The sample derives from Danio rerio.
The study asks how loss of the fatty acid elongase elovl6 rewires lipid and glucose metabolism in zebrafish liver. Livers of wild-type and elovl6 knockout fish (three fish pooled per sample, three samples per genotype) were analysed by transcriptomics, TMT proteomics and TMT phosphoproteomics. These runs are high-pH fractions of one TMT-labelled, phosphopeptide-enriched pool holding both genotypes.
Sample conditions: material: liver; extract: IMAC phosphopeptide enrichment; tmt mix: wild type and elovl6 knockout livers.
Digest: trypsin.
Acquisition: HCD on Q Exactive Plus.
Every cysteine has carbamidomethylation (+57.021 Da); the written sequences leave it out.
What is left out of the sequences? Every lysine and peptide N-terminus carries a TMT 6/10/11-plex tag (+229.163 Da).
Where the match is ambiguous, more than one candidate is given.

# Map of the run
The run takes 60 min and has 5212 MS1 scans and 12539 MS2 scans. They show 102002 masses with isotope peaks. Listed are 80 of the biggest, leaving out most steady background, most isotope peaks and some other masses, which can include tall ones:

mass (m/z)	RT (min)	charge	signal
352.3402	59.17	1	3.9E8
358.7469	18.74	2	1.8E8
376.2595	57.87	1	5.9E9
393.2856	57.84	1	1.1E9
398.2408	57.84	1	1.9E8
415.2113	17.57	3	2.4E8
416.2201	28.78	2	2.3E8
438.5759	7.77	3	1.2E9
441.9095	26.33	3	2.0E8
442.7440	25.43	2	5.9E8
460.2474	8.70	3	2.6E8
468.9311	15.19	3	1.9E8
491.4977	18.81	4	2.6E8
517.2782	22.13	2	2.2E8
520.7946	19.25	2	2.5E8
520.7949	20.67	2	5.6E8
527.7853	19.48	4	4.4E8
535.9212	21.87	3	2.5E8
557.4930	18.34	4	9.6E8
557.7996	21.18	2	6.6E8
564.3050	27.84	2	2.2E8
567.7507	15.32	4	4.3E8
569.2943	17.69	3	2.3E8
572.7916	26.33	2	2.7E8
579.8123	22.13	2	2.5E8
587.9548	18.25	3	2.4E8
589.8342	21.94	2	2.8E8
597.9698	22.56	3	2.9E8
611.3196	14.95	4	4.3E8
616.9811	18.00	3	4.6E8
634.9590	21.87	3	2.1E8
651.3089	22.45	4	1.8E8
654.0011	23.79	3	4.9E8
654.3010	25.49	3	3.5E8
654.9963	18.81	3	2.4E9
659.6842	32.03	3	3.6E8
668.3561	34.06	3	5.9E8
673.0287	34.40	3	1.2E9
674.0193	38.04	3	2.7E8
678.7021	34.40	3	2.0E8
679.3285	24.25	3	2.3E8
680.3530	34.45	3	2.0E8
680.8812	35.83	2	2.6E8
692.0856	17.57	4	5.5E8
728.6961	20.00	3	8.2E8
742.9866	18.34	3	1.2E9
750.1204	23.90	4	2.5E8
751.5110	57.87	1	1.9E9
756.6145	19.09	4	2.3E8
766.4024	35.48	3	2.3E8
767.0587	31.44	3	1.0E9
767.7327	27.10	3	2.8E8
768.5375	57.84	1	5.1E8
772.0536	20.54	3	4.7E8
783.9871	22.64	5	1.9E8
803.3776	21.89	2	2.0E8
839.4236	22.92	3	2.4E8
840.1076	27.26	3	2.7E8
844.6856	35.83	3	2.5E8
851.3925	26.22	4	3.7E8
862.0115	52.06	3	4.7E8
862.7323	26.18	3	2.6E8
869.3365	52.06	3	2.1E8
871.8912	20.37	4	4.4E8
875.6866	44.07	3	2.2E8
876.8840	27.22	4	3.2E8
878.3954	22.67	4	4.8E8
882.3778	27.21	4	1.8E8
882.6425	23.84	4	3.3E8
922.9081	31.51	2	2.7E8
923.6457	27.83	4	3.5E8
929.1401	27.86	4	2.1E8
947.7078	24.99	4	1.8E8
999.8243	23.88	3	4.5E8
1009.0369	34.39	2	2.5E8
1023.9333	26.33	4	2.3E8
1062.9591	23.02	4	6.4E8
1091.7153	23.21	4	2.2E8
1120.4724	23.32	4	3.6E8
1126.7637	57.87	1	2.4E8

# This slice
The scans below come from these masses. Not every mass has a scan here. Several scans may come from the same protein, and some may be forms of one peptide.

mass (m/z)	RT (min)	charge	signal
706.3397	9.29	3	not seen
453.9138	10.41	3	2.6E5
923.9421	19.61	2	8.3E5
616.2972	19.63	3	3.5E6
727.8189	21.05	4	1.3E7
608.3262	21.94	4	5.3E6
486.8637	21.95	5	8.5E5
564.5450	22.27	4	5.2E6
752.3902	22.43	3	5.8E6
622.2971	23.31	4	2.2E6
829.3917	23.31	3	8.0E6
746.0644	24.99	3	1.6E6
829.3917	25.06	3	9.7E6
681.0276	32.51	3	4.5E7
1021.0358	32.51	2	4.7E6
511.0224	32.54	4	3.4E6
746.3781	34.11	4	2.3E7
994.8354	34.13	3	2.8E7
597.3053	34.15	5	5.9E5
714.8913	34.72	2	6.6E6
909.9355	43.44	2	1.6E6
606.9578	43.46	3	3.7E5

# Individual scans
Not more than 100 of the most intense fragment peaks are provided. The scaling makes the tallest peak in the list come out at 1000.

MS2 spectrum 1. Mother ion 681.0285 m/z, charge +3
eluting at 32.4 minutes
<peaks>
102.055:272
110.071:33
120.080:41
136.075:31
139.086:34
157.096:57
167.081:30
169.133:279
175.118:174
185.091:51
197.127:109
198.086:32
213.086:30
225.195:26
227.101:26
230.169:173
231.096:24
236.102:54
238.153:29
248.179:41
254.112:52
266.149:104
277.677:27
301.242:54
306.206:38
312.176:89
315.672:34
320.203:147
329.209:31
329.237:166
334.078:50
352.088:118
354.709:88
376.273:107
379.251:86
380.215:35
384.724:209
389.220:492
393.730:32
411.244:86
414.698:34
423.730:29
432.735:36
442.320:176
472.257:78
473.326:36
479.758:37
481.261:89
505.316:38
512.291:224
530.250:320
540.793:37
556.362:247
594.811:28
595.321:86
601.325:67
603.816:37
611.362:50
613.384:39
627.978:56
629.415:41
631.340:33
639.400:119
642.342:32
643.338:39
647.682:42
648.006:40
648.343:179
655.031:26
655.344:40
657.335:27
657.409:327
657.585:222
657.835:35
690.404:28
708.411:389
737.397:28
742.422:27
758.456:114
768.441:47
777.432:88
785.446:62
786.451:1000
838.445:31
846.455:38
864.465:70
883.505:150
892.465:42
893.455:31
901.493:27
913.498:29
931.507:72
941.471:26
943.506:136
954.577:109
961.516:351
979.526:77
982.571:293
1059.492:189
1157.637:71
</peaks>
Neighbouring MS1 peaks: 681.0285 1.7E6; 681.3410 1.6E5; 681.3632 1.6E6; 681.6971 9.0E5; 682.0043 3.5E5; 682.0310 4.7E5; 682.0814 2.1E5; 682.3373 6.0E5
Annotation: y(1) +R at 175.118, y(2) +H at 312.176, y(3) +V at 411.244, y(4) +T at 512.291, y(5) +V at 611.362, y(6) +P at 708.411, y(6)(2+) at 354.709, y(9) +PSS(ph) at 1059.492, y(9)(2+) at 530.250, b(1) +V at 329.237, b(2) +I at 442.320, b(3) +N at 556.362, b(4) +T at 657.409, b(5) +E at 786.451, b(6) +P at 883.505, b(7) +V at 982.571, y(6)-H2O at 690.404, y(7)-H3PO4 at 777.432, y(7)-H3PO4(2+) at 389.220, y(8)-H3PO4 at 864.465, y(8)-H3PO4(2+) at 432.735, y(9)-H3PO4 at 961.516, y(9)-H3PO4(2+) at 481.261, y(11)-H3PO4 at 1157.637, b(4)-H2O at 639.400, b(5)-H2O at 768.441, a(1) at 301.242, a(4) at 629.415, a(5) at 758.456, a(7) at 954.577, internal PS-CO at 157.096, internal PS-H2O at 167.081, internal PV-CO at 169.133, internal PS at 185.091, internal PV at 197.127, internal TE-H2O at 213.086, internal EP at 227.101, internal TE at 231.096, internal PSS(ph)-H2O at 334.078, internal PSS(ph) at 352.088, E immonium at 102.055, H immonium at 110.071, whole tag at 230.169
Candidate sequences:
1. VINTEPVPSS(ph)PVTVHR [secure]
Protein: Sickle tail protein homolog isoform X1 (si:ch211-207d6.2, A0AB32TA06)

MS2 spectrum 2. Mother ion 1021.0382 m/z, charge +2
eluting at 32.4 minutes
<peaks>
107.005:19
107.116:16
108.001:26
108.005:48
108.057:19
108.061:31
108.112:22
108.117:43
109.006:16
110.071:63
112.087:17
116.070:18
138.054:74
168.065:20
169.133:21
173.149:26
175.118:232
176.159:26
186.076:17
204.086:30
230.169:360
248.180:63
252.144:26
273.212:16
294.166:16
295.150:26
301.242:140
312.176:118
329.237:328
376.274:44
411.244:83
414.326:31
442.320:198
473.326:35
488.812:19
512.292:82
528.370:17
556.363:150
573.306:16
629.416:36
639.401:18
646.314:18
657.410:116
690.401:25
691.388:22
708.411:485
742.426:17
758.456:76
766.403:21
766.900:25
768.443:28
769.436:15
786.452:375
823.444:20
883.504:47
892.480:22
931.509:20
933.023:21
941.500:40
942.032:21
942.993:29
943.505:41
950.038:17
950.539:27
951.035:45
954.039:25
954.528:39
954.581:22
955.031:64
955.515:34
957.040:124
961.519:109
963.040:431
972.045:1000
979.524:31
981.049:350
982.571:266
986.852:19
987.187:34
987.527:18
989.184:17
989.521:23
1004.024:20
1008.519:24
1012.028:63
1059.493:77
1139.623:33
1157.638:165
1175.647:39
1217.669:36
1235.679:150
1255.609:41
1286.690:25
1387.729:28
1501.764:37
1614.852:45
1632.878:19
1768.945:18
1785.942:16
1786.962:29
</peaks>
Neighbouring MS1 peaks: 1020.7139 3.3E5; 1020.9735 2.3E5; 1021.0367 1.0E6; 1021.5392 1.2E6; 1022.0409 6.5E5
Same neutral mass as scan 1, at another charge and at about the same time. Shared peaks include that scan's b(6), b(7), y(1), y(2), y(3), y(4), y(6) and y(9).
Annotation: y(1) +R at 175.118, y(2) +H at 312.176, y(3) +V at 411.244, y(4) +T at 512.292, y(6) +PV at 708.411, y(9) +PSS(ph) at 1059.493, y(11) +PV at 1255.609, b(1) +V at 329.237, b(2) +I at 442.320, b(3) +N at 556.363, b(4) +T at 657.410, b(5) +E at 786.452, b(6) +P at 883.504, b(7) +V at 982.571, y(2)-H2O at 294.166, y(2)-NH3 at 295.150, y(6)-H2O at 690.401, y(6)-NH3 at 691.388, y(9)-H3PO4 at 961.519, y(11)-H3PO4 at 1157.638, y(12)-H3PO4 at 1286.690, y(13)-H3PO4 at 1387.729, y(14)-H3PO4 at 1501.764, y(15)-H3PO4 at 1614.852, b(4)-H2O at 639.401, b(5)-H2O at 768.443, b(10)-H3PO4 at 1235.679, a(1) at 301.242, a(2) at 414.326, a(3) at 528.370, a(4) at 629.416, a(5) at 758.456, a(7) at 954.581, precursor-H3PO4(2+) at 972.045, precursor-H2O(2+) at 1012.028, H immonium at 110.071, R-NH3 immonium at 112.087, whole tag at 230.169
Candidate sequences:
1. VINTEPVPSS(ph)PVTVHR [probable]
2. VINTEPVPS(ph)SPVTVHR [outside chance]
Positional isomers that this scan does not fully resolve.
Protein: Sickle tail protein homolog isoform X1 (si:ch211-207d6.2, A0AB32TA06)

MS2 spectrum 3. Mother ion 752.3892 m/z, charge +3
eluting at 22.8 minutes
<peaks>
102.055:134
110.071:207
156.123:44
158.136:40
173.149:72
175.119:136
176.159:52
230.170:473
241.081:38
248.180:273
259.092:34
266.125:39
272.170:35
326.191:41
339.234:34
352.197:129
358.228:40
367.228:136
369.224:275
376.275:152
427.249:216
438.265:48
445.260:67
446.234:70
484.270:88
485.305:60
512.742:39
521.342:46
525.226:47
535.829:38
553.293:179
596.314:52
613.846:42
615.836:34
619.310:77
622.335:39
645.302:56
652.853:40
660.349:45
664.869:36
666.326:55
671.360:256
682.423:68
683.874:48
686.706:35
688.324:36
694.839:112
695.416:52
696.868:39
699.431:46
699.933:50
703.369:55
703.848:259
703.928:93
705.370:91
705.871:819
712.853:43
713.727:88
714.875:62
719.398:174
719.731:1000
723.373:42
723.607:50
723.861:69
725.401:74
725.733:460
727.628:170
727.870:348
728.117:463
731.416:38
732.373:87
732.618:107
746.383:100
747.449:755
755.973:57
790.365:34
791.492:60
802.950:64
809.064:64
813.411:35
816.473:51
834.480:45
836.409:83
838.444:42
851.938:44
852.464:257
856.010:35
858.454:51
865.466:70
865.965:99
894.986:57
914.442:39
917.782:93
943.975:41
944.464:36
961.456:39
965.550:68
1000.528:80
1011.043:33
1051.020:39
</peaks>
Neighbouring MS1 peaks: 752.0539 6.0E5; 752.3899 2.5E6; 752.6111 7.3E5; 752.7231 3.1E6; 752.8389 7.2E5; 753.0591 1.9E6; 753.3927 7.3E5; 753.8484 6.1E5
Annotation: y(1) +R at 175.119, y(2) +P at 272.170, y(3) +P at 369.224, y(7) at 747.449, y(8) +S(ph) at 914.442, y(14)(2+) at 851.938, b(1) +H at 367.228, b(2) +A at 438.265, b(3) +D at 553.293, b(8)(2+) at 613.846, b(9)(2+) +D at 671.360, b(14)(2+) at 943.975, y(3)-NH3 at 352.197, y(8)-H3PO4 at 816.473, y(14)-H3PO4(2+) at 802.950, b(10)-H3PO4(2+) at 705.871, b(13)-H3PO4(2+) at 838.444, b(14)-H3PO4(2+) at 894.986, a(1) at 339.234, precursor-H3PO4(3+) at 719.731, precursor-H2O(3+) at 746.383, H immonium at 110.071, whole tag at 230.170
Candidate sequences:
1. HADTGTGKDS(ph)PPAIPPR [secure]
Protein: Rho guanine nucleotide exchange factor 5 isoform X1 (arhgef15b, A0A8M3BE83)

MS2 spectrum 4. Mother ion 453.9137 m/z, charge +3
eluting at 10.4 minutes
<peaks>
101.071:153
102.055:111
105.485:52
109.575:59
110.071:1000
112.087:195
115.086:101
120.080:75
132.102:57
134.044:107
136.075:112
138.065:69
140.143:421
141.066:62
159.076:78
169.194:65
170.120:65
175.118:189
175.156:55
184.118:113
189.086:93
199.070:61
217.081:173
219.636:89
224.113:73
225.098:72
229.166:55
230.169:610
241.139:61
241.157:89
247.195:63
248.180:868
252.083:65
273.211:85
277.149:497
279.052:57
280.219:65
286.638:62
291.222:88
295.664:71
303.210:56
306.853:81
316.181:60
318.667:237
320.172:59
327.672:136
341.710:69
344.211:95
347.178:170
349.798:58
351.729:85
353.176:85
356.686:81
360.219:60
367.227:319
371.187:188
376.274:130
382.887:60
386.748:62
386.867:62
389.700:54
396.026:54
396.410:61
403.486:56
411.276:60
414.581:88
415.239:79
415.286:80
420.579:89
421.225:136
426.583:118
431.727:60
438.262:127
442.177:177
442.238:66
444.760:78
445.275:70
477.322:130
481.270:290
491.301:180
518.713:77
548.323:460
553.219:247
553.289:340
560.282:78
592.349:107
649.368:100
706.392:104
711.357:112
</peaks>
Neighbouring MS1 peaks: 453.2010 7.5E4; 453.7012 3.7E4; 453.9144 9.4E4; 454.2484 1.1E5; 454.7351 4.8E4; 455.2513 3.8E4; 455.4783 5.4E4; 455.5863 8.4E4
Compared with scan 3, this peptide measures about 895.43 Da lighter. Shared peaks include scan 3's b(1), b(2) and b(3).
Annotation: y(1) +D at 134.044, y(2) +K at 491.301, y(3) +G at 548.323, y(4) +T at 649.368, y(5) +G at 706.392, b(1) +H at 367.227, b(1)(2+) at 184.118, b(2) +A at 438.262, b(2)(2+) at 219.636, b(3) +D at 553.289, b(3)(2+) at 277.149, b(4)(2+) +T at 327.672, b(5) +G at 711.357, y(4)-H2O(2+) at 316.181, b(4)-H2O(2+) at 318.667, b(5)-H2O(2+) at 347.178, H immonium at 110.071, whole tag at 230.169
Candidate sequences:
1. HADTGTGKD [secure]
Protein: Rho guanine nucleotide exchange factor 5 isoform X1 (arhgef15b, A0A8M3BE83)

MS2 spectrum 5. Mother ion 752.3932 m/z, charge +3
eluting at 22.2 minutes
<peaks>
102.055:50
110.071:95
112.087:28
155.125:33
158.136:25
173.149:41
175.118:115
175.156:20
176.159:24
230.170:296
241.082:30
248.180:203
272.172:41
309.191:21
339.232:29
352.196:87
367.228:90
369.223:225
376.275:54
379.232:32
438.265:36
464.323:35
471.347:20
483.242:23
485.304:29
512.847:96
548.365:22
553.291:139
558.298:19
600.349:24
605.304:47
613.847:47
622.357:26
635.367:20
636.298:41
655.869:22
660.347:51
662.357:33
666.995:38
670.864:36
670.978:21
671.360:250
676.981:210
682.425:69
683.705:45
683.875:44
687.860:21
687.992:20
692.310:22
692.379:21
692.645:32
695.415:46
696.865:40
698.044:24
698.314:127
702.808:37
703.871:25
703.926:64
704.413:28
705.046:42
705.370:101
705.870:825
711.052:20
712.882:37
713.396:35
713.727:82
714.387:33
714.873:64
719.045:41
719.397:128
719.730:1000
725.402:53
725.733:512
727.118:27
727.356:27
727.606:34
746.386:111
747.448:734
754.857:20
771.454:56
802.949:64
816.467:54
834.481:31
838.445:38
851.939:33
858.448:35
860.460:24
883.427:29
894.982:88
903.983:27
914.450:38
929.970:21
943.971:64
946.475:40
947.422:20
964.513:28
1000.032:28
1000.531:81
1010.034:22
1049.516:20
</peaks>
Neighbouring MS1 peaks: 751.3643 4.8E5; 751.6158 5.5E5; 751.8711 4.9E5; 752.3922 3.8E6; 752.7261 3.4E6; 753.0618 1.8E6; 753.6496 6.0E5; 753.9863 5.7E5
Same precursor as scan 3. The peaks in common include scan 3's b(9)(2+), b(14)(2+), y(1), y(2), y(3), y(7), y(8) and y(14)(2+).
Annotation: y(1) +R at 175.118, y(2) +P at 272.172, y(3) +P at 369.223, y(7) at 747.448, y(8) +S(ph) at 914.450, y(14)(2+) at 851.939, b(1) +H at 367.228, b(2) +A at 438.265, b(3) +D at 553.291, b(8)(2+) at 613.847, b(9)(2+) +D at 671.360, b(10)(2+) +S(ph) at 754.857, b(14)(2+) at 943.971, y(3)-NH3 at 352.196, y(8)-H3PO4 at 816.467, y(14)-H3PO4(2+) at 802.949, y(15)-H3PO4(2+) at 860.460, b(9)-H2O(2+) at 662.357, b(10)-H3PO4(2+) at 705.870, b(13)-H3PO4(2+) at 838.445, b(14)-H3PO4(2+) at 894.982, a(1) at 339.232, precursor-H3PO4(3+) at 719.730, precursor-H2O(3+) at 746.386, internal PPAI at 379.232, H immonium at 110.071, R-NH3 immonium at 112.087, whole tag at 230.170
Candidate sequences:
1. HADTGTGKDS(ph)PPAIPPR [secure]
Protein: Rho guanine nucleotide exchange factor 5 isoform X1 (arhgef15b, A0A8M3BE83)

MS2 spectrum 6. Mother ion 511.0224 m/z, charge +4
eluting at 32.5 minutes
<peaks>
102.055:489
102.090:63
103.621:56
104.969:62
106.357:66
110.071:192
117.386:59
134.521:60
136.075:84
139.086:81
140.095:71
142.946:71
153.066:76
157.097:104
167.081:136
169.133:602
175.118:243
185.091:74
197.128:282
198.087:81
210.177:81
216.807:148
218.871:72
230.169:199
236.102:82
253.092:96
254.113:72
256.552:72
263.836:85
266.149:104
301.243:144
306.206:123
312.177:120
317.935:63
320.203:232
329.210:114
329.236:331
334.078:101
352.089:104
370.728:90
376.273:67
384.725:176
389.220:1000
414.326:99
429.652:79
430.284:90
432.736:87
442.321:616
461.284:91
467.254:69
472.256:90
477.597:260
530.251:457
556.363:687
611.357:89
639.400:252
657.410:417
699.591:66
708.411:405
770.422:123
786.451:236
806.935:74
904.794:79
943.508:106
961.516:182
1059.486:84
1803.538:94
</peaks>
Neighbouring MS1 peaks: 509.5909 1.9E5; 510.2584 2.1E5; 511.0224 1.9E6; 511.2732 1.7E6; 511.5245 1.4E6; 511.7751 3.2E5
The same neutral mass as scan 2, in a different charge state and at about the same time. The peaks in common include scan 2's b(2), b(3), b(4), b(5), y(1), y(2), y(6) and y(9).
Annotation: y(1) +R at 175.118, y(2) +H at 312.177, y(5) +VTV at 611.357, y(6) +P at 708.411, y(9) +PSS(ph) at 1059.486, y(9)(2+) at 530.251, b(1) +V at 329.236, b(2) +I at 442.321, b(3) +N at 556.363, b(4) +T at 657.410, b(5) +E at 786.451, y(7)-H3PO4(2+) at 389.220, y(8)-H3PO4(2+) at 432.736, y(9)-H3PO4 at 961.516, b(4)-H2O at 639.400, a(1) at 301.243, a(2) at 414.326, internal PS-CO at 157.097, internal PS-H2O at 167.081, internal PV-CO at 169.133, internal PS at 185.091, internal PV at 197.128, internal PSS(ph)-H2O at 334.078, internal PSS(ph) at 352.089, E immonium at 102.055, H immonium at 110.071, whole tag at 230.169
Candidate sequences:
1. VINTEPVPSS(ph)PVTVHR [secure]
Protein: Sickle tail protein homolog isoform X1 (si:ch211-207d6.2, A0AB32TA06)

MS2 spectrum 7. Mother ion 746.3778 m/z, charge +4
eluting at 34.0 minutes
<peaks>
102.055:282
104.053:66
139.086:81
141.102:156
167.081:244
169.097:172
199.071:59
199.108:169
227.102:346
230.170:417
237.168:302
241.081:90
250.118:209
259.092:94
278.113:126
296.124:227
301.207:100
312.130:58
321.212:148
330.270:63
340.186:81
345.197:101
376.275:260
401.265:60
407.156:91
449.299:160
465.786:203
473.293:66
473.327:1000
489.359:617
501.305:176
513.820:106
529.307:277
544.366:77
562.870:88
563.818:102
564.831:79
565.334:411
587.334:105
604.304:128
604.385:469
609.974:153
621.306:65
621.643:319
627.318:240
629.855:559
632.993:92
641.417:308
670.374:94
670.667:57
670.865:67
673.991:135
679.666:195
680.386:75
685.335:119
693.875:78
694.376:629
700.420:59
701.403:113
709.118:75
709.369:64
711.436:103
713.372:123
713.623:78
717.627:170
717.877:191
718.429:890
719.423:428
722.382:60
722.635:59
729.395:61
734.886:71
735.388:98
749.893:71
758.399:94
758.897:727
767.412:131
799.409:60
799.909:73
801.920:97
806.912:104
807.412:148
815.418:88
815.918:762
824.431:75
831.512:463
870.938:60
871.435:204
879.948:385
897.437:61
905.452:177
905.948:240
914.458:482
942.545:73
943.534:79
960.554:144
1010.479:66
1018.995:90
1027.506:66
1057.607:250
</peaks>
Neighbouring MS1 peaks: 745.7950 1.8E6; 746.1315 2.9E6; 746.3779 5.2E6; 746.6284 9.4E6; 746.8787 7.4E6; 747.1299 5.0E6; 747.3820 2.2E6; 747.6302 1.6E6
Annotation: y(2) +KL at 489.359, y(3) +D at 604.385, y(4) +N at 718.429, y(5) +L at 831.512, y(6) +E at 960.554, y(7) +P at 1057.607, y(7)(2+) at 529.307, b(1) +D at 345.197, b(3)(2+) +KV at 401.265, b(4)(2+) +E at 465.786, b(5)(2+) +A at 501.305, b(6)(2+) +Q at 565.334, b(7)(2+) +E at 629.855, b(8)(2+) +E at 694.376, b(9)(2+) +E at 758.897, b(10)(2+) +N at 815.918, b(11)(2+) +Q at 879.948, y(4)-H2O at 700.420, y(4)-NH3 at 701.403, y(6)-H2O at 942.545, y(6)-NH3 at 943.534, y(8)-H3PO4(2+) at 563.818, b(9)-H2O(2+) at 749.893, b(10)-H2O(2+) at 806.912, b(10)-NH3(2+) at 807.412, b(11)-H2O(2+) at 870.938, b(11)-NH3(2+) at 871.435, b(12)-H3PO4(2+) at 914.458, b(14)-H3PO4(2+) at 1027.506, internal PE-CO at 199.108, internal PE at 227.102, internal EE-H2O at 241.081, internal EE at 259.092, internal PEL at 340.186, internal DK at 473.293, internal NDK at 587.334, E immonium at 102.055, whole tag at 230.170
Candidate sequences:
1. DKVEAQEEENQS(ph)PELNDKL [secure]
Protein: Glycoprotein-N-acetylgalactosamine 3-beta-galactosyltransferase 1-B (c1galt1lb, Q7SYI5)

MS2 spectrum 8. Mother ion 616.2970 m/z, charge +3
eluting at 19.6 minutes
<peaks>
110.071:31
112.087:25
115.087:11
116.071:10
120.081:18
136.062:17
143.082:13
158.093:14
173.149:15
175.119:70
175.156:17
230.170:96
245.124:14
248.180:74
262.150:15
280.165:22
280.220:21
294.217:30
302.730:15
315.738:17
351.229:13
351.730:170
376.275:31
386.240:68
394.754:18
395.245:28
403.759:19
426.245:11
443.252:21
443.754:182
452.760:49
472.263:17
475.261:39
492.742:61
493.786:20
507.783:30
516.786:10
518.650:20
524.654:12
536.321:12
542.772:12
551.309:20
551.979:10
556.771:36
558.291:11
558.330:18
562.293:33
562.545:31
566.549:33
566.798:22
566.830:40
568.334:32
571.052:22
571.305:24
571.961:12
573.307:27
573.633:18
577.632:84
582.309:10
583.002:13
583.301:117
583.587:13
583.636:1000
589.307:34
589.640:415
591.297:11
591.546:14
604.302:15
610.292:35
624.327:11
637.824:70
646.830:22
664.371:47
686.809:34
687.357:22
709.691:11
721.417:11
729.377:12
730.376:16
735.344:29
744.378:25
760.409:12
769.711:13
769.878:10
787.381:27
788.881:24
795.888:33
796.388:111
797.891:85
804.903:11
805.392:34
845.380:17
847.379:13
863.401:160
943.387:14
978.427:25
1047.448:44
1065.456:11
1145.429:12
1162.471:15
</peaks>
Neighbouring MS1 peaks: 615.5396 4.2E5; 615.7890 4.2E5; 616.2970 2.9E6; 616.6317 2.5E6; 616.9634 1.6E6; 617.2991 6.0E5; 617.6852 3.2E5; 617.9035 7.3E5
Annotation: y(1) +R at 175.119, y(2) +S at 262.150, y(4) +VN at 475.261, y(5) +E at 604.302, y(6) +M at 735.344, y(8) +GA at 863.401, y(9) +N(deam) at 978.427, y(10) +S(ph) at 1145.429, b(1)(2+) +K at 294.217, b(2)(2+) +D at 351.730, b(4)(2+) +S(ph)N(deam) at 492.742, b(6)(2+) +GA at 556.771, b(8)(2+) +ME at 686.809, y(1)-NH3 at 158.093, y(2)-NH3 at 245.124, y(10)-H3PO4 at 1047.448, y(11)-H3PO4 at 1162.471, b(3)-H3PO4(2+) at 386.240, b(4)-H3PO4(2+) at 443.754, b(5)-H3PO4(2+) at 472.263, b(6)-H3PO4(2+) at 507.783, b(7)-H3PO4(2+) at 573.307, b(8)-H3PO4(2+) at 637.824, b(9)-H3PO4(2+) at 687.357, b(10)-H3PO4(2+) at 744.378, precursor-H3PO4(3+) at 583.636, precursor-H2O(3+) at 610.292, R-NH3 immonium at 112.087, whole tag at 230.170
Candidate sequences:
1. KDS(ph)N(deam)GAMEVNSR [probable]
Protein: Sickle tail protein homolog isoform X1 (si:ch211-207d6.2, A0AB32TA06)

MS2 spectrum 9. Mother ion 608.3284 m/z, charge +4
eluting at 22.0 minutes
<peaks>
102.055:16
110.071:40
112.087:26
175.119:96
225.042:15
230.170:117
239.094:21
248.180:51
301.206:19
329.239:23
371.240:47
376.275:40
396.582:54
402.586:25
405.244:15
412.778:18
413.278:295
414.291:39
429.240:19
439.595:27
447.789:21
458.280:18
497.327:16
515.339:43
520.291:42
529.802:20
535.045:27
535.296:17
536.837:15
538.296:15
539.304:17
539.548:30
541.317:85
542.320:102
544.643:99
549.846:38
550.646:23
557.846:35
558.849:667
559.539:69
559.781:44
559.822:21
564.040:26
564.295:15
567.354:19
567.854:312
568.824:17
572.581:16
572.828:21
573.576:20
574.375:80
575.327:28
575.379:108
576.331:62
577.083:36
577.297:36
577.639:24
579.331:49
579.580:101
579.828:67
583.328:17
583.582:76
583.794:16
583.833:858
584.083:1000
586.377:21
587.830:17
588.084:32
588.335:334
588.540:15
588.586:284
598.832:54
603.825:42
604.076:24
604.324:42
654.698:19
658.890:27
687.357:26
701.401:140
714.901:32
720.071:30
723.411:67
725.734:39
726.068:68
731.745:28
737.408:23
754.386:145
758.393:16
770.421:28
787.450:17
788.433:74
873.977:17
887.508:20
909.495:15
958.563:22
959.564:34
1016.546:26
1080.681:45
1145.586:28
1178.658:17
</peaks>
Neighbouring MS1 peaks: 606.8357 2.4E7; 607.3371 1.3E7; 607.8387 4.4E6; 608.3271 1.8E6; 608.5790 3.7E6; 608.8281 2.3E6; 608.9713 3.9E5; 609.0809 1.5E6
Annotation: y(1) +R at 175.119, y(3) +PV at 371.240, y(5)(2+) +PK at 413.278, y(8)(3+) +HRS(ph) at 429.240, y(12)(3+) at 577.297, b(1) +A at 301.206, b(2) +L at 414.291, b(3) +T at 515.339, b(4) +A at 586.377, b(5) +D at 701.401, b(6) +S at 788.433, b(7) +V at 887.508, b(8) +E at 1016.546, b(9) +E at 1145.586, b(14)(3+) at 687.357, y(6)-H3PO4(2+) at 447.789, y(9)-H3PO4(2+) at 658.890, y(10)-H3PO4(2+) at 723.411, y(13)-H3PO4(2+) at 873.977, y(14)-H3PO4(2+) at 909.495, b(3)-H2O at 497.327, b(6)-H2O at 770.421, b(12)-H3PO4(2+) at 754.386, precursor-H3PO4(4+) at 583.833, precursor-H2O(4+) at 603.825, precursor-NH3(4+) at 604.076, E immonium at 102.055, H immonium at 110.071, R-NH3 immonium at 112.087, whole tag at 230.170, precursor-H3PO4(4+) 13C at 584.083, precursor-NH3(4+) 13C at 604.324
Candidate sequences:
1. ALTADSVEEHRS(ph)PKPVR [secure]
Protein: Sickle tail protein homolog isoform X1 (si:ch211-207d6.2, A0AB32TA06)

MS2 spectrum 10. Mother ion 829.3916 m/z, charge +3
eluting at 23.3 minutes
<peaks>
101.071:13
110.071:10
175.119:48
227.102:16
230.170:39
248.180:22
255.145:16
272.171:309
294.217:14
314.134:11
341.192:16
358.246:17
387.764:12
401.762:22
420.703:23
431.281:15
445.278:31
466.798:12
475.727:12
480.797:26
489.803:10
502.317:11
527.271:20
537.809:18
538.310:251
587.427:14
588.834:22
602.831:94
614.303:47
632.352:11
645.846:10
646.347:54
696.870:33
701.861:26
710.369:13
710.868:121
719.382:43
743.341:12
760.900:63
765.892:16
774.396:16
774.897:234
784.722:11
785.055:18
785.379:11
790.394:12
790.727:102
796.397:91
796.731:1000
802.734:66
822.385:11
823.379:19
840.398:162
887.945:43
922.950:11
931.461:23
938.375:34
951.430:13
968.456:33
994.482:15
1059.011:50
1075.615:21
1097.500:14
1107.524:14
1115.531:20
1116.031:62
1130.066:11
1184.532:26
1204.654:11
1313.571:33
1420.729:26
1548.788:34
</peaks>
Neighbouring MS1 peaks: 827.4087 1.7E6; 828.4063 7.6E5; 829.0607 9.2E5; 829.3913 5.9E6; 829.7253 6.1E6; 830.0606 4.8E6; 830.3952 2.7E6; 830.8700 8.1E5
Annotation: y(1) +R at 175.119, y(2) +P at 272.171, y(7) at 938.375, b(1) +K at 587.427, b(1)(2+) at 294.217, b(2)(2+) +Q at 358.246, b(3)(2+) +S at 401.762, b(4)(2+) +S at 445.278, b(5)(2+) +A at 480.797, b(6) +D at 1075.615, b(6)(2+) at 538.310, b(7) +E at 1204.654, b(7)(2+) at 602.831, b(8)(2+) +S at 646.347, b(9) +E at 1420.729, b(9)(2+) at 710.868, b(10) +Q at 1548.788, b(10)(2+) at 774.897, b(12)(2+) +PE at 887.945, b(13)(2+) +S at 931.461, y(2)-NH3 at 255.145, y(3)-H3PO4 at 341.192, y(4)-H3PO4 at 527.271, y(5)-H3PO4 at 614.303, y(6)-H3PO4 at 743.341, y(7)-H3PO4 at 840.398, y(7)-H3PO4(2+) at 420.703, y(8)-H3PO4 at 968.456, y(9)-H3PO4 at 1097.500, y(10)-H3PO4 at 1184.532, y(11)-H3PO4 at 1313.571, b(9)-H2O(2+) at 701.861, b(10)-H2O(2+) at 765.892, b(13)-NH3(2+) at 922.950, b(15)-H3PO4(2+) at 1059.011, precursor-H3PO4(3+) at 796.731, precursor-H2O(3+) at 823.379, internal PE at 227.102, internal PES at 314.134, Q immonium at 101.071, whole tag at 230.170
Candidate sequences:
1. KQSSADESEQPESWS(ph)PR [secure]
Protein: Sickle tail protein homolog isoform X1 (si:ch211-207d6.2, A0AB32TA06)

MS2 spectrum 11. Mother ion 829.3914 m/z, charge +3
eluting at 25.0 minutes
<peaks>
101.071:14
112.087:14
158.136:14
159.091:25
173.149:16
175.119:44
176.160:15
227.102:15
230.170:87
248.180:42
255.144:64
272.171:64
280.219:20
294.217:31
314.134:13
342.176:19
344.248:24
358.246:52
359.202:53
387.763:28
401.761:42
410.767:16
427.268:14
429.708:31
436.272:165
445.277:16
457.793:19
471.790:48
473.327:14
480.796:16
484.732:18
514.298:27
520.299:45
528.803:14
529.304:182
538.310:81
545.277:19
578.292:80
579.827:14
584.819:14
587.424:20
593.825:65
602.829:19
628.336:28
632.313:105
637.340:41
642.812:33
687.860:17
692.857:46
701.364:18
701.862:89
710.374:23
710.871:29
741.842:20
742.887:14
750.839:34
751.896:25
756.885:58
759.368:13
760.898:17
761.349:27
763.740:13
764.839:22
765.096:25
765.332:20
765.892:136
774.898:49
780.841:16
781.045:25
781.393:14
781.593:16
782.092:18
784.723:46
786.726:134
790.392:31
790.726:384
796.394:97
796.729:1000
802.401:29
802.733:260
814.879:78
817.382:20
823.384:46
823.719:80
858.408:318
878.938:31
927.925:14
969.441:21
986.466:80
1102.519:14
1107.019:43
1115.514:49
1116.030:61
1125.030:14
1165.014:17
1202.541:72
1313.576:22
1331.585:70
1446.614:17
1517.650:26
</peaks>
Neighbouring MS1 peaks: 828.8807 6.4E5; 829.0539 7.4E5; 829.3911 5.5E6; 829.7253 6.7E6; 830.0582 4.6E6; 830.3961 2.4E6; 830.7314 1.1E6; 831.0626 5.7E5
Same precursor as scan 10, but 2 min later. A modification may sit on another residue here, which would move the fragments between the two sites. Recurring here: scan 10's b(1), b(1)(2+), b(2)(2+), b(3)(2+), y(1) and y(2).
Annotation: y(1) +R at 175.119, y(2) +P at 272.171, y(3) +S at 359.202, y(4) +W at 545.277, y(5) +S at 632.313, y(6) +E at 761.349, y(7) +P at 858.408, y(7)(2+) at 429.708, y(8) +Q at 986.466, y(9) +E at 1115.514, y(10) +S at 1202.541, y(11) +E at 1331.585, y(12) +D at 1446.614, y(13) +A at 1517.650, b(1) +K at 587.424, b(1)(2+) at 294.217, b(2)(2+) +Q at 358.246, b(3)(2+) +S at 401.761, b(6)(2+) +S(ph)AD at 578.292, b(7)(2+) +E at 642.812, b(10)(2+) +SEQ at 814.879, b(12)(2+) +PE at 927.925, y(2)-NH3 at 255.144, y(3)-NH3 at 342.176, y(8)-NH3 at 969.441, y(8)-H2O(2+) at 484.732, y(11)-H2O at 1313.576, b(4)-H3PO4(2+) at 436.272, b(5)-H3PO4(2+) at 471.790, b(6)-H3PO4(2+) at 529.304, b(7)-H3PO4(2+) at 593.825, b(8)-H3PO4(2+) at 637.340, b(9)-H3PO4(2+) at 701.862, b(9)-H2O(2+) at 741.842, b(10)-H3PO4(2+) at 765.892, b(12)-H3PO4(2+) at 878.938, precursor-H3PO4(3+) at 796.729, precursor-H2O(3+) at 823.384, precursor-NH3(3+) at 823.719, internal PE at 227.102, internal PES at 314.134, Q immonium at 101.071, R-NH3 immonium at 112.087, W immonium at 159.091, whole tag at 230.170
Candidate sequences:
1. KQSS(ph)ADESEQPESWSPR [probable]
Protein: Sickle tail protein homolog isoform X1 (si:ch211-207d6.2, A0AB32TA06)

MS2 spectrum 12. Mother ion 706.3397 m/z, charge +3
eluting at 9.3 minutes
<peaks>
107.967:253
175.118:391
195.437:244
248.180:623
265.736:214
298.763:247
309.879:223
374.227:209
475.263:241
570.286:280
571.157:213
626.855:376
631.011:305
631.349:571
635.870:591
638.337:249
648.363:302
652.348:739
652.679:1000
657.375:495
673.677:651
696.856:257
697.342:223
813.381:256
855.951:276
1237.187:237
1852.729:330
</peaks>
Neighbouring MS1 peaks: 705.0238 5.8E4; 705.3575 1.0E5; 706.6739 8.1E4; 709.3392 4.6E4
Annotation: no assignments
Candidate sequences: not identified

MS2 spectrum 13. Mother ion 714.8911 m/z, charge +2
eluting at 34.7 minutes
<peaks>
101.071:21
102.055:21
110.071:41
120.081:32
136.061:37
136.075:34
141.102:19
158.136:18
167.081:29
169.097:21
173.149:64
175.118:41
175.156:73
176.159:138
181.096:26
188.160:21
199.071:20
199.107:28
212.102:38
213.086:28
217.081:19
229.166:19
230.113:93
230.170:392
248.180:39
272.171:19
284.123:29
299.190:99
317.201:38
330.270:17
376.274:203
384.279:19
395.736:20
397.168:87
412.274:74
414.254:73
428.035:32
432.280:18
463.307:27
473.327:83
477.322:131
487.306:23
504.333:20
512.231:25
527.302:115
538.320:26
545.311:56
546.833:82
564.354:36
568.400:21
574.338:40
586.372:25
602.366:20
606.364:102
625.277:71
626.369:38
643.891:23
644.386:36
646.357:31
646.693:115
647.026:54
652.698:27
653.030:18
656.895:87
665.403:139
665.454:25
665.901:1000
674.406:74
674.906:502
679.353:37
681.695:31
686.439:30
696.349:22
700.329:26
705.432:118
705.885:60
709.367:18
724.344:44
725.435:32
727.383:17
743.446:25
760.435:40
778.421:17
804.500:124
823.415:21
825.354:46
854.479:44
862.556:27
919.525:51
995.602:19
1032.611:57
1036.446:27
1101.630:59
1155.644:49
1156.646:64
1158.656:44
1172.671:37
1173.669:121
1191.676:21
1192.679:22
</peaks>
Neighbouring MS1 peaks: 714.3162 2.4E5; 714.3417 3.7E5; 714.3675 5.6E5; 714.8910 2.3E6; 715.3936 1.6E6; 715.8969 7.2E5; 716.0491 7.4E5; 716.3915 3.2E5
Annotation: y(1) +K at 376.274, y(2) +T at 477.322, y(3) +E at 606.364, y(4) +V at 705.432, y(5) +V at 804.500, y(6) +D at 919.525, y(7) +L at 1032.611, b(1) +S(ph) at 397.168, b(3) +LD at 625.277, b(4) +V at 724.344, b(5) +V at 823.415, b(2)-H3PO4 at 412.274, b(3)-H3PO4 at 527.302, b(4)-H3PO4 at 626.369, b(5)-H3PO4 at 725.435, b(6)-H3PO4 at 854.479, a(4) at 696.349, precursor-H3PO4(2+) at 665.901, precursor-H2O(2+) at 705.885, E immonium at 102.055, whole tag at 230.170
Candidate sequences:
1. S(ph)LDVVETK [secure]
Protein: Rho guanine nucleotide exchange factor 5 isoform X1 (arhgef15b, A0A8M3BE83)

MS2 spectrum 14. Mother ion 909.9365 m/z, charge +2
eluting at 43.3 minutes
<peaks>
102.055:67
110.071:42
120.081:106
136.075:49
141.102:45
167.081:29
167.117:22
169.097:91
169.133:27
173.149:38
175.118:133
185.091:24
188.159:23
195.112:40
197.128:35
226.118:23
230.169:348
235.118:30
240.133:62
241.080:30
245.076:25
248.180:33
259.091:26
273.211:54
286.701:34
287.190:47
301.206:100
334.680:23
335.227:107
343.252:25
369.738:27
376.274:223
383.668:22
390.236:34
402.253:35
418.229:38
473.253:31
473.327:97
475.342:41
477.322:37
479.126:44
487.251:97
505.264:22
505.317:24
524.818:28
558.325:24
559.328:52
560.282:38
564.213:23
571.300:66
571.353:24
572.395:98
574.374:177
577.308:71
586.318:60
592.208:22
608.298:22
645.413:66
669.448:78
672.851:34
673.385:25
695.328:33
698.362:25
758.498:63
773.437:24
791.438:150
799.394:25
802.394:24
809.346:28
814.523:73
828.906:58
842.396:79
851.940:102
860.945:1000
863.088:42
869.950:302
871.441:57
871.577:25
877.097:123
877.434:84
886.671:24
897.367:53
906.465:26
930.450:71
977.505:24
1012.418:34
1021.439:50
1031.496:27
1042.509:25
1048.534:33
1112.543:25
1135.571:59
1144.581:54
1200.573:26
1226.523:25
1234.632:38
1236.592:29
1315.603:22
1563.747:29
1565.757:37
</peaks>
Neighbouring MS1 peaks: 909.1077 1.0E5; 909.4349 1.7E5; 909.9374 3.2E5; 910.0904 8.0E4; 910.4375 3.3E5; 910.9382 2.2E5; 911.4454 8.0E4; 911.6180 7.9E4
Annotation: y(1) +R at 175.118, y(5) at 577.308, y(7) +TL at 791.438, y(8) +D at 906.465, y(9) +A at 977.505, y(10) +A at 1048.534, y(11) +S at 1135.571, y(12) +V at 1234.632, b(1) +G at 287.190, b(2) +M at 418.229, y(5)-NH3 at 560.282, y(7)-H2O at 773.437, b(3)-H3PO4 at 487.251, b(4)-H3PO4 at 586.318, b(8)-H3PO4 at 930.450, b(9)-H3PO4 at 1031.496, b(10)-H3PO4 at 1144.581, a(2) at 390.236, precursor-H3PO4(2+) at 860.945, F immonium at 120.081, whole tag at 230.169
Candidate sequences:
1. GMS(ph)VSAADTLPASFR [secure]
Protein: Liprin-alpha-1 isoform X1 (ppfia1, A0AC58HS31)

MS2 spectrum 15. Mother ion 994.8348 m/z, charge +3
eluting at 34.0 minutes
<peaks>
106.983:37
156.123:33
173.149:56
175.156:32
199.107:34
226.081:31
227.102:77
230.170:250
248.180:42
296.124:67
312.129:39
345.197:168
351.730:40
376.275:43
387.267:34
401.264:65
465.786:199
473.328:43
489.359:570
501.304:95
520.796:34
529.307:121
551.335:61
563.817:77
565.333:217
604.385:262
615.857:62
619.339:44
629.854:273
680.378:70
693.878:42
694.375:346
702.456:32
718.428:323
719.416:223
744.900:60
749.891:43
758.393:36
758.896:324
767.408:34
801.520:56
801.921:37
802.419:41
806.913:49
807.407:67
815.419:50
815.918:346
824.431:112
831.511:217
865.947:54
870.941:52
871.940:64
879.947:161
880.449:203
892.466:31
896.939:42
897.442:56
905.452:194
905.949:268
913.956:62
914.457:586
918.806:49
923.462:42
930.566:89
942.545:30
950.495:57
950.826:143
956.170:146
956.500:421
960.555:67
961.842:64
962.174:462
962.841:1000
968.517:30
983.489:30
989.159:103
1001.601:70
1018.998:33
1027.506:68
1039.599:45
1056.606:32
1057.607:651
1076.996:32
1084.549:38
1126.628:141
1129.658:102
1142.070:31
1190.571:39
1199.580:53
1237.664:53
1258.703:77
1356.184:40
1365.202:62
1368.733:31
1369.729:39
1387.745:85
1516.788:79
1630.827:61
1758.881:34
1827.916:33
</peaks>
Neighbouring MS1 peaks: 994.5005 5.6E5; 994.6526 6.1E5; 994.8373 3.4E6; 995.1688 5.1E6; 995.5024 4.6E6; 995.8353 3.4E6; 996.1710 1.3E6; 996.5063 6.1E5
The same neutral mass as scan 7, in a different charge state and at about the same time. Shared peaks include scan 7's b(11)(2+), y(2), y(3), y(4), y(5), y(6), y(7) and y(7)(2+).
Annotation: y(2) +KL at 489.359, y(3) +D at 604.385, y(4) +N at 718.428, y(5) +L at 831.511, y(6) +E at 960.555, y(7) +P at 1057.607, y(7)(2+) at 529.307, b(1) +D at 345.197, b(2) +K at 702.456, b(2)(2+) at 351.730, b(3) +V at 801.520, b(3)(2+) at 401.264, b(4) +E at 930.566, b(4)(2+) at 465.786, b(5) +A at 1001.601, b(5)(2+) at 501.304, b(6) +Q at 1129.658, b(6)(2+) at 565.333, b(7) +E at 1258.703, b(7)(2+) at 629.854, b(8) +E at 1387.745, b(8)(2+) at 694.375, b(9) +E at 1516.788, b(9)(2+) at 758.896, b(10) +N at 1630.827, b(10)(2+) at 815.918, b(11) +Q at 1758.881, b(11)(2+) at 879.947, y(6)-H2O at 942.545, y(7)-H2O at 1039.599, y(7)-NH3(2+) at 520.796, y(8)-H3PO4 at 1126.628, y(8)-H3PO4(2+) at 563.817, y(10)-H3PO4 at 1368.733, b(8)-H2O at 1369.729, b(9)-H2O(2+) at 749.891, b(10)-H2O(2+) at 806.913, b(10)-NH3(2+) at 807.407, b(11)-H2O(2+) at 870.941, b(12)-H3PO4 at 1827.916, b(12)-H3PO4(2+) at 914.457, b(14)-H3PO4(2+) at 1027.506, precursor-H3PO4(3+) at 962.174, precursor-NH3(3+) at 989.159, internal PE-CO at 199.107, internal PE at 227.102, whole tag at 230.170, b(11)(2+) 13C at 880.449
Candidate sequences:
1. DKVEAQEEENQS(ph)PELNDKL [secure]
Protein: Glycoprotein-N-acetylgalactosamine 3-beta-galactosyltransferase 1-B (c1galt1lb, Q7SYI5)

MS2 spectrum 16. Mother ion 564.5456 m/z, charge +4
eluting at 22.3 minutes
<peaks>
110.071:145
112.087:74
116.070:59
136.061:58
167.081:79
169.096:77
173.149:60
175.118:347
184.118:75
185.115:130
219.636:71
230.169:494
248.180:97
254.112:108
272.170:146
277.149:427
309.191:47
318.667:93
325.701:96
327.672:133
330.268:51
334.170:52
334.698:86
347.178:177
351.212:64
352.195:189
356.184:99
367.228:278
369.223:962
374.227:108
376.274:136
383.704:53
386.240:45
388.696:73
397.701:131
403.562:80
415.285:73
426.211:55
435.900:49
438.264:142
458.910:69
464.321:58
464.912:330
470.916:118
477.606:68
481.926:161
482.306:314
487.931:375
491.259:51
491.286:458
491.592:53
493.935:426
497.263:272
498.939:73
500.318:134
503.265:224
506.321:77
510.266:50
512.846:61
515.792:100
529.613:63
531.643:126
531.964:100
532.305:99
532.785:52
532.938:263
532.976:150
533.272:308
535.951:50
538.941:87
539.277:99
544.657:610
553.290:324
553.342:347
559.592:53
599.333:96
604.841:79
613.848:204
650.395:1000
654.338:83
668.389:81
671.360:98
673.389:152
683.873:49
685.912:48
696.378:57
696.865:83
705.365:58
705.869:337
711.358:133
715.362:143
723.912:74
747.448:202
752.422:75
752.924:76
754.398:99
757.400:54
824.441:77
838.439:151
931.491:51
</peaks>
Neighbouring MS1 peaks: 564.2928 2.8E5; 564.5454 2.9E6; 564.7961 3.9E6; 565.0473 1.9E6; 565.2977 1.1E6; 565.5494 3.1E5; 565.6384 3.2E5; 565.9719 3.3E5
Same neutral mass as scan 5, at another charge and at about the same time. Recurring here: that scan's b(2), b(3), b(8)(2+), b(9)(2+), y(1), y(2), y(3) and y(7).
Annotation: y(1) +R at 175.118, y(2) +P at 272.170, y(3) +P at 369.223, y(3)(2+) at 185.115, y(4) +I at 482.306, y(5) +A at 553.342, y(6) +P at 650.395, y(6)(2+) at 325.701, y(7) +P at 747.448, y(7)(2+) at 374.227, y(11)(3+) at 481.926, b(1) +H at 367.228, b(1)(2+) at 184.118, b(2) +A at 438.264, b(2)(2+) at 219.636, b(3) +D at 553.290, b(3)(2+) at 277.149, b(4) +T at 654.338, b(4)(2+) at 327.672, b(5) +G at 711.358, b(5)(2+) at 356.184, b(8)(2+) +TGK at 613.848, b(9)(2+) +D at 671.360, y(3)-H2O at 351.212, y(3)-NH3 at 352.195, y(9)-H3PO4 at 931.491, y(11)-H3PO4(2+) at 673.389, y(12)-H3PO4(2+) at 723.912, y(13)-H3PO4(2+) at 752.422, b(4)-H2O(2+) at 318.667, b(5)-H2O(2+) at 347.178, b(6)-H2O(2+) at 397.701, b(7)-H2O(2+) at 426.211, b(8)-H2O(2+) at 604.841, b(10)-H3PO4(2+) at 705.869, b(11)-H3PO4(2+) at 754.398, b(13)-H3PO4(2+) at 838.439, internal PA at 169.096, internal GK at 415.285, H immonium at 110.071, R-NH3 immonium at 112.087, whole tag at 230.169, y(13)-H3PO4(2+) 13C at 752.924
Candidate sequences:
1. HADTGTGKDS(ph)PPAIPPR [secure]
Protein: Rho guanine nucleotide exchange factor 5 isoform X1 (arhgef15b, A0A8M3BE83)

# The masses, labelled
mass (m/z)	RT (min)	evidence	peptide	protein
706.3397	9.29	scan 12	unassigned	-
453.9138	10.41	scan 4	HADTGTGKD	arhgef15b
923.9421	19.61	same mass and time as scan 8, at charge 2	KDS(ph)N(deam)GAMEVNSR	si:ch211-207d6.2
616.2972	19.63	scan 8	KDS(ph)N(deam)GAMEVNSR	si:ch211-207d6.2
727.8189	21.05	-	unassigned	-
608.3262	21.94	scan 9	ALTADSVEEHRS(ph)PKPVR	si:ch211-207d6.2
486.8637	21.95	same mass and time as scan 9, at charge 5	ALTADSVEEHRS(ph)PKPVR	si:ch211-207d6.2
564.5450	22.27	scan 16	HADTGTGKDS(ph)PPAIPPR	arhgef15b
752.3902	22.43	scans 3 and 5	HADTGTGKDS(ph)PPAIPPR	arhgef15b
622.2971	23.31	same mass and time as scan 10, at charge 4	KQSSADESEQPESWS(ph)PR	si:ch211-207d6.2
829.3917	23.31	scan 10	KQSSADESEQPESWS(ph)PR	si:ch211-207d6.2
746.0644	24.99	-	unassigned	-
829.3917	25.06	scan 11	KQSS(ph)ADESEQPESWSPR	si:ch211-207d6.2
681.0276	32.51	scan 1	VINTEPVPSS(ph)PVTVHR	si:ch211-207d6.2
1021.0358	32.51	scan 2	VINTEPVPSS(ph)PVTVHR (site uncertain)	si:ch211-207d6.2
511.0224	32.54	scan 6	VINTEPVPSS(ph)PVTVHR	si:ch211-207d6.2
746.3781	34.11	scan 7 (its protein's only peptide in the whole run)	DKVEAQEEENQS(ph)PELNDKL	c1galt1lb (rests on one peptide)
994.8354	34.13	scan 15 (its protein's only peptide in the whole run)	DKVEAQEEENQS(ph)PELNDKL	c1galt1lb (rests on one peptide)
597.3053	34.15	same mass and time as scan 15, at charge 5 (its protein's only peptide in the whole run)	DKVEAQEEENQS(ph)PELNDKL	c1galt1lb (rests on one peptide)
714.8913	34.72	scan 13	S(ph)LDVVETK	arhgef15b
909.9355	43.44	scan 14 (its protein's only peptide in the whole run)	GMS(ph)VSAADTLPASFR	ppfia1 (rests on one peptide)
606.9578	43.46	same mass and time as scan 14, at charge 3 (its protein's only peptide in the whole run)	GMS(ph)VSAADTLPASFR	ppfia1 (rests on one peptide)

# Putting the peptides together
- Scans 1, 2, 6, 8, 9, 10 and 11: 4 peptides of Sickle tail protein homolog isoform X1 (si:ch211-207d6.2, A0AB32TA06). These scans cover residues 80-96, 523-534, 841-857 and 870-885 of its 2023 residues.
- Scans 3, 4, 5, 13 and 16: 3 peptides of Rho guanine nucleotide exchange factor 5 isoform X1 (arhgef15b, A0A8M3BE83). These scans cover residues 225-232 and 306-322 of its 937 residues.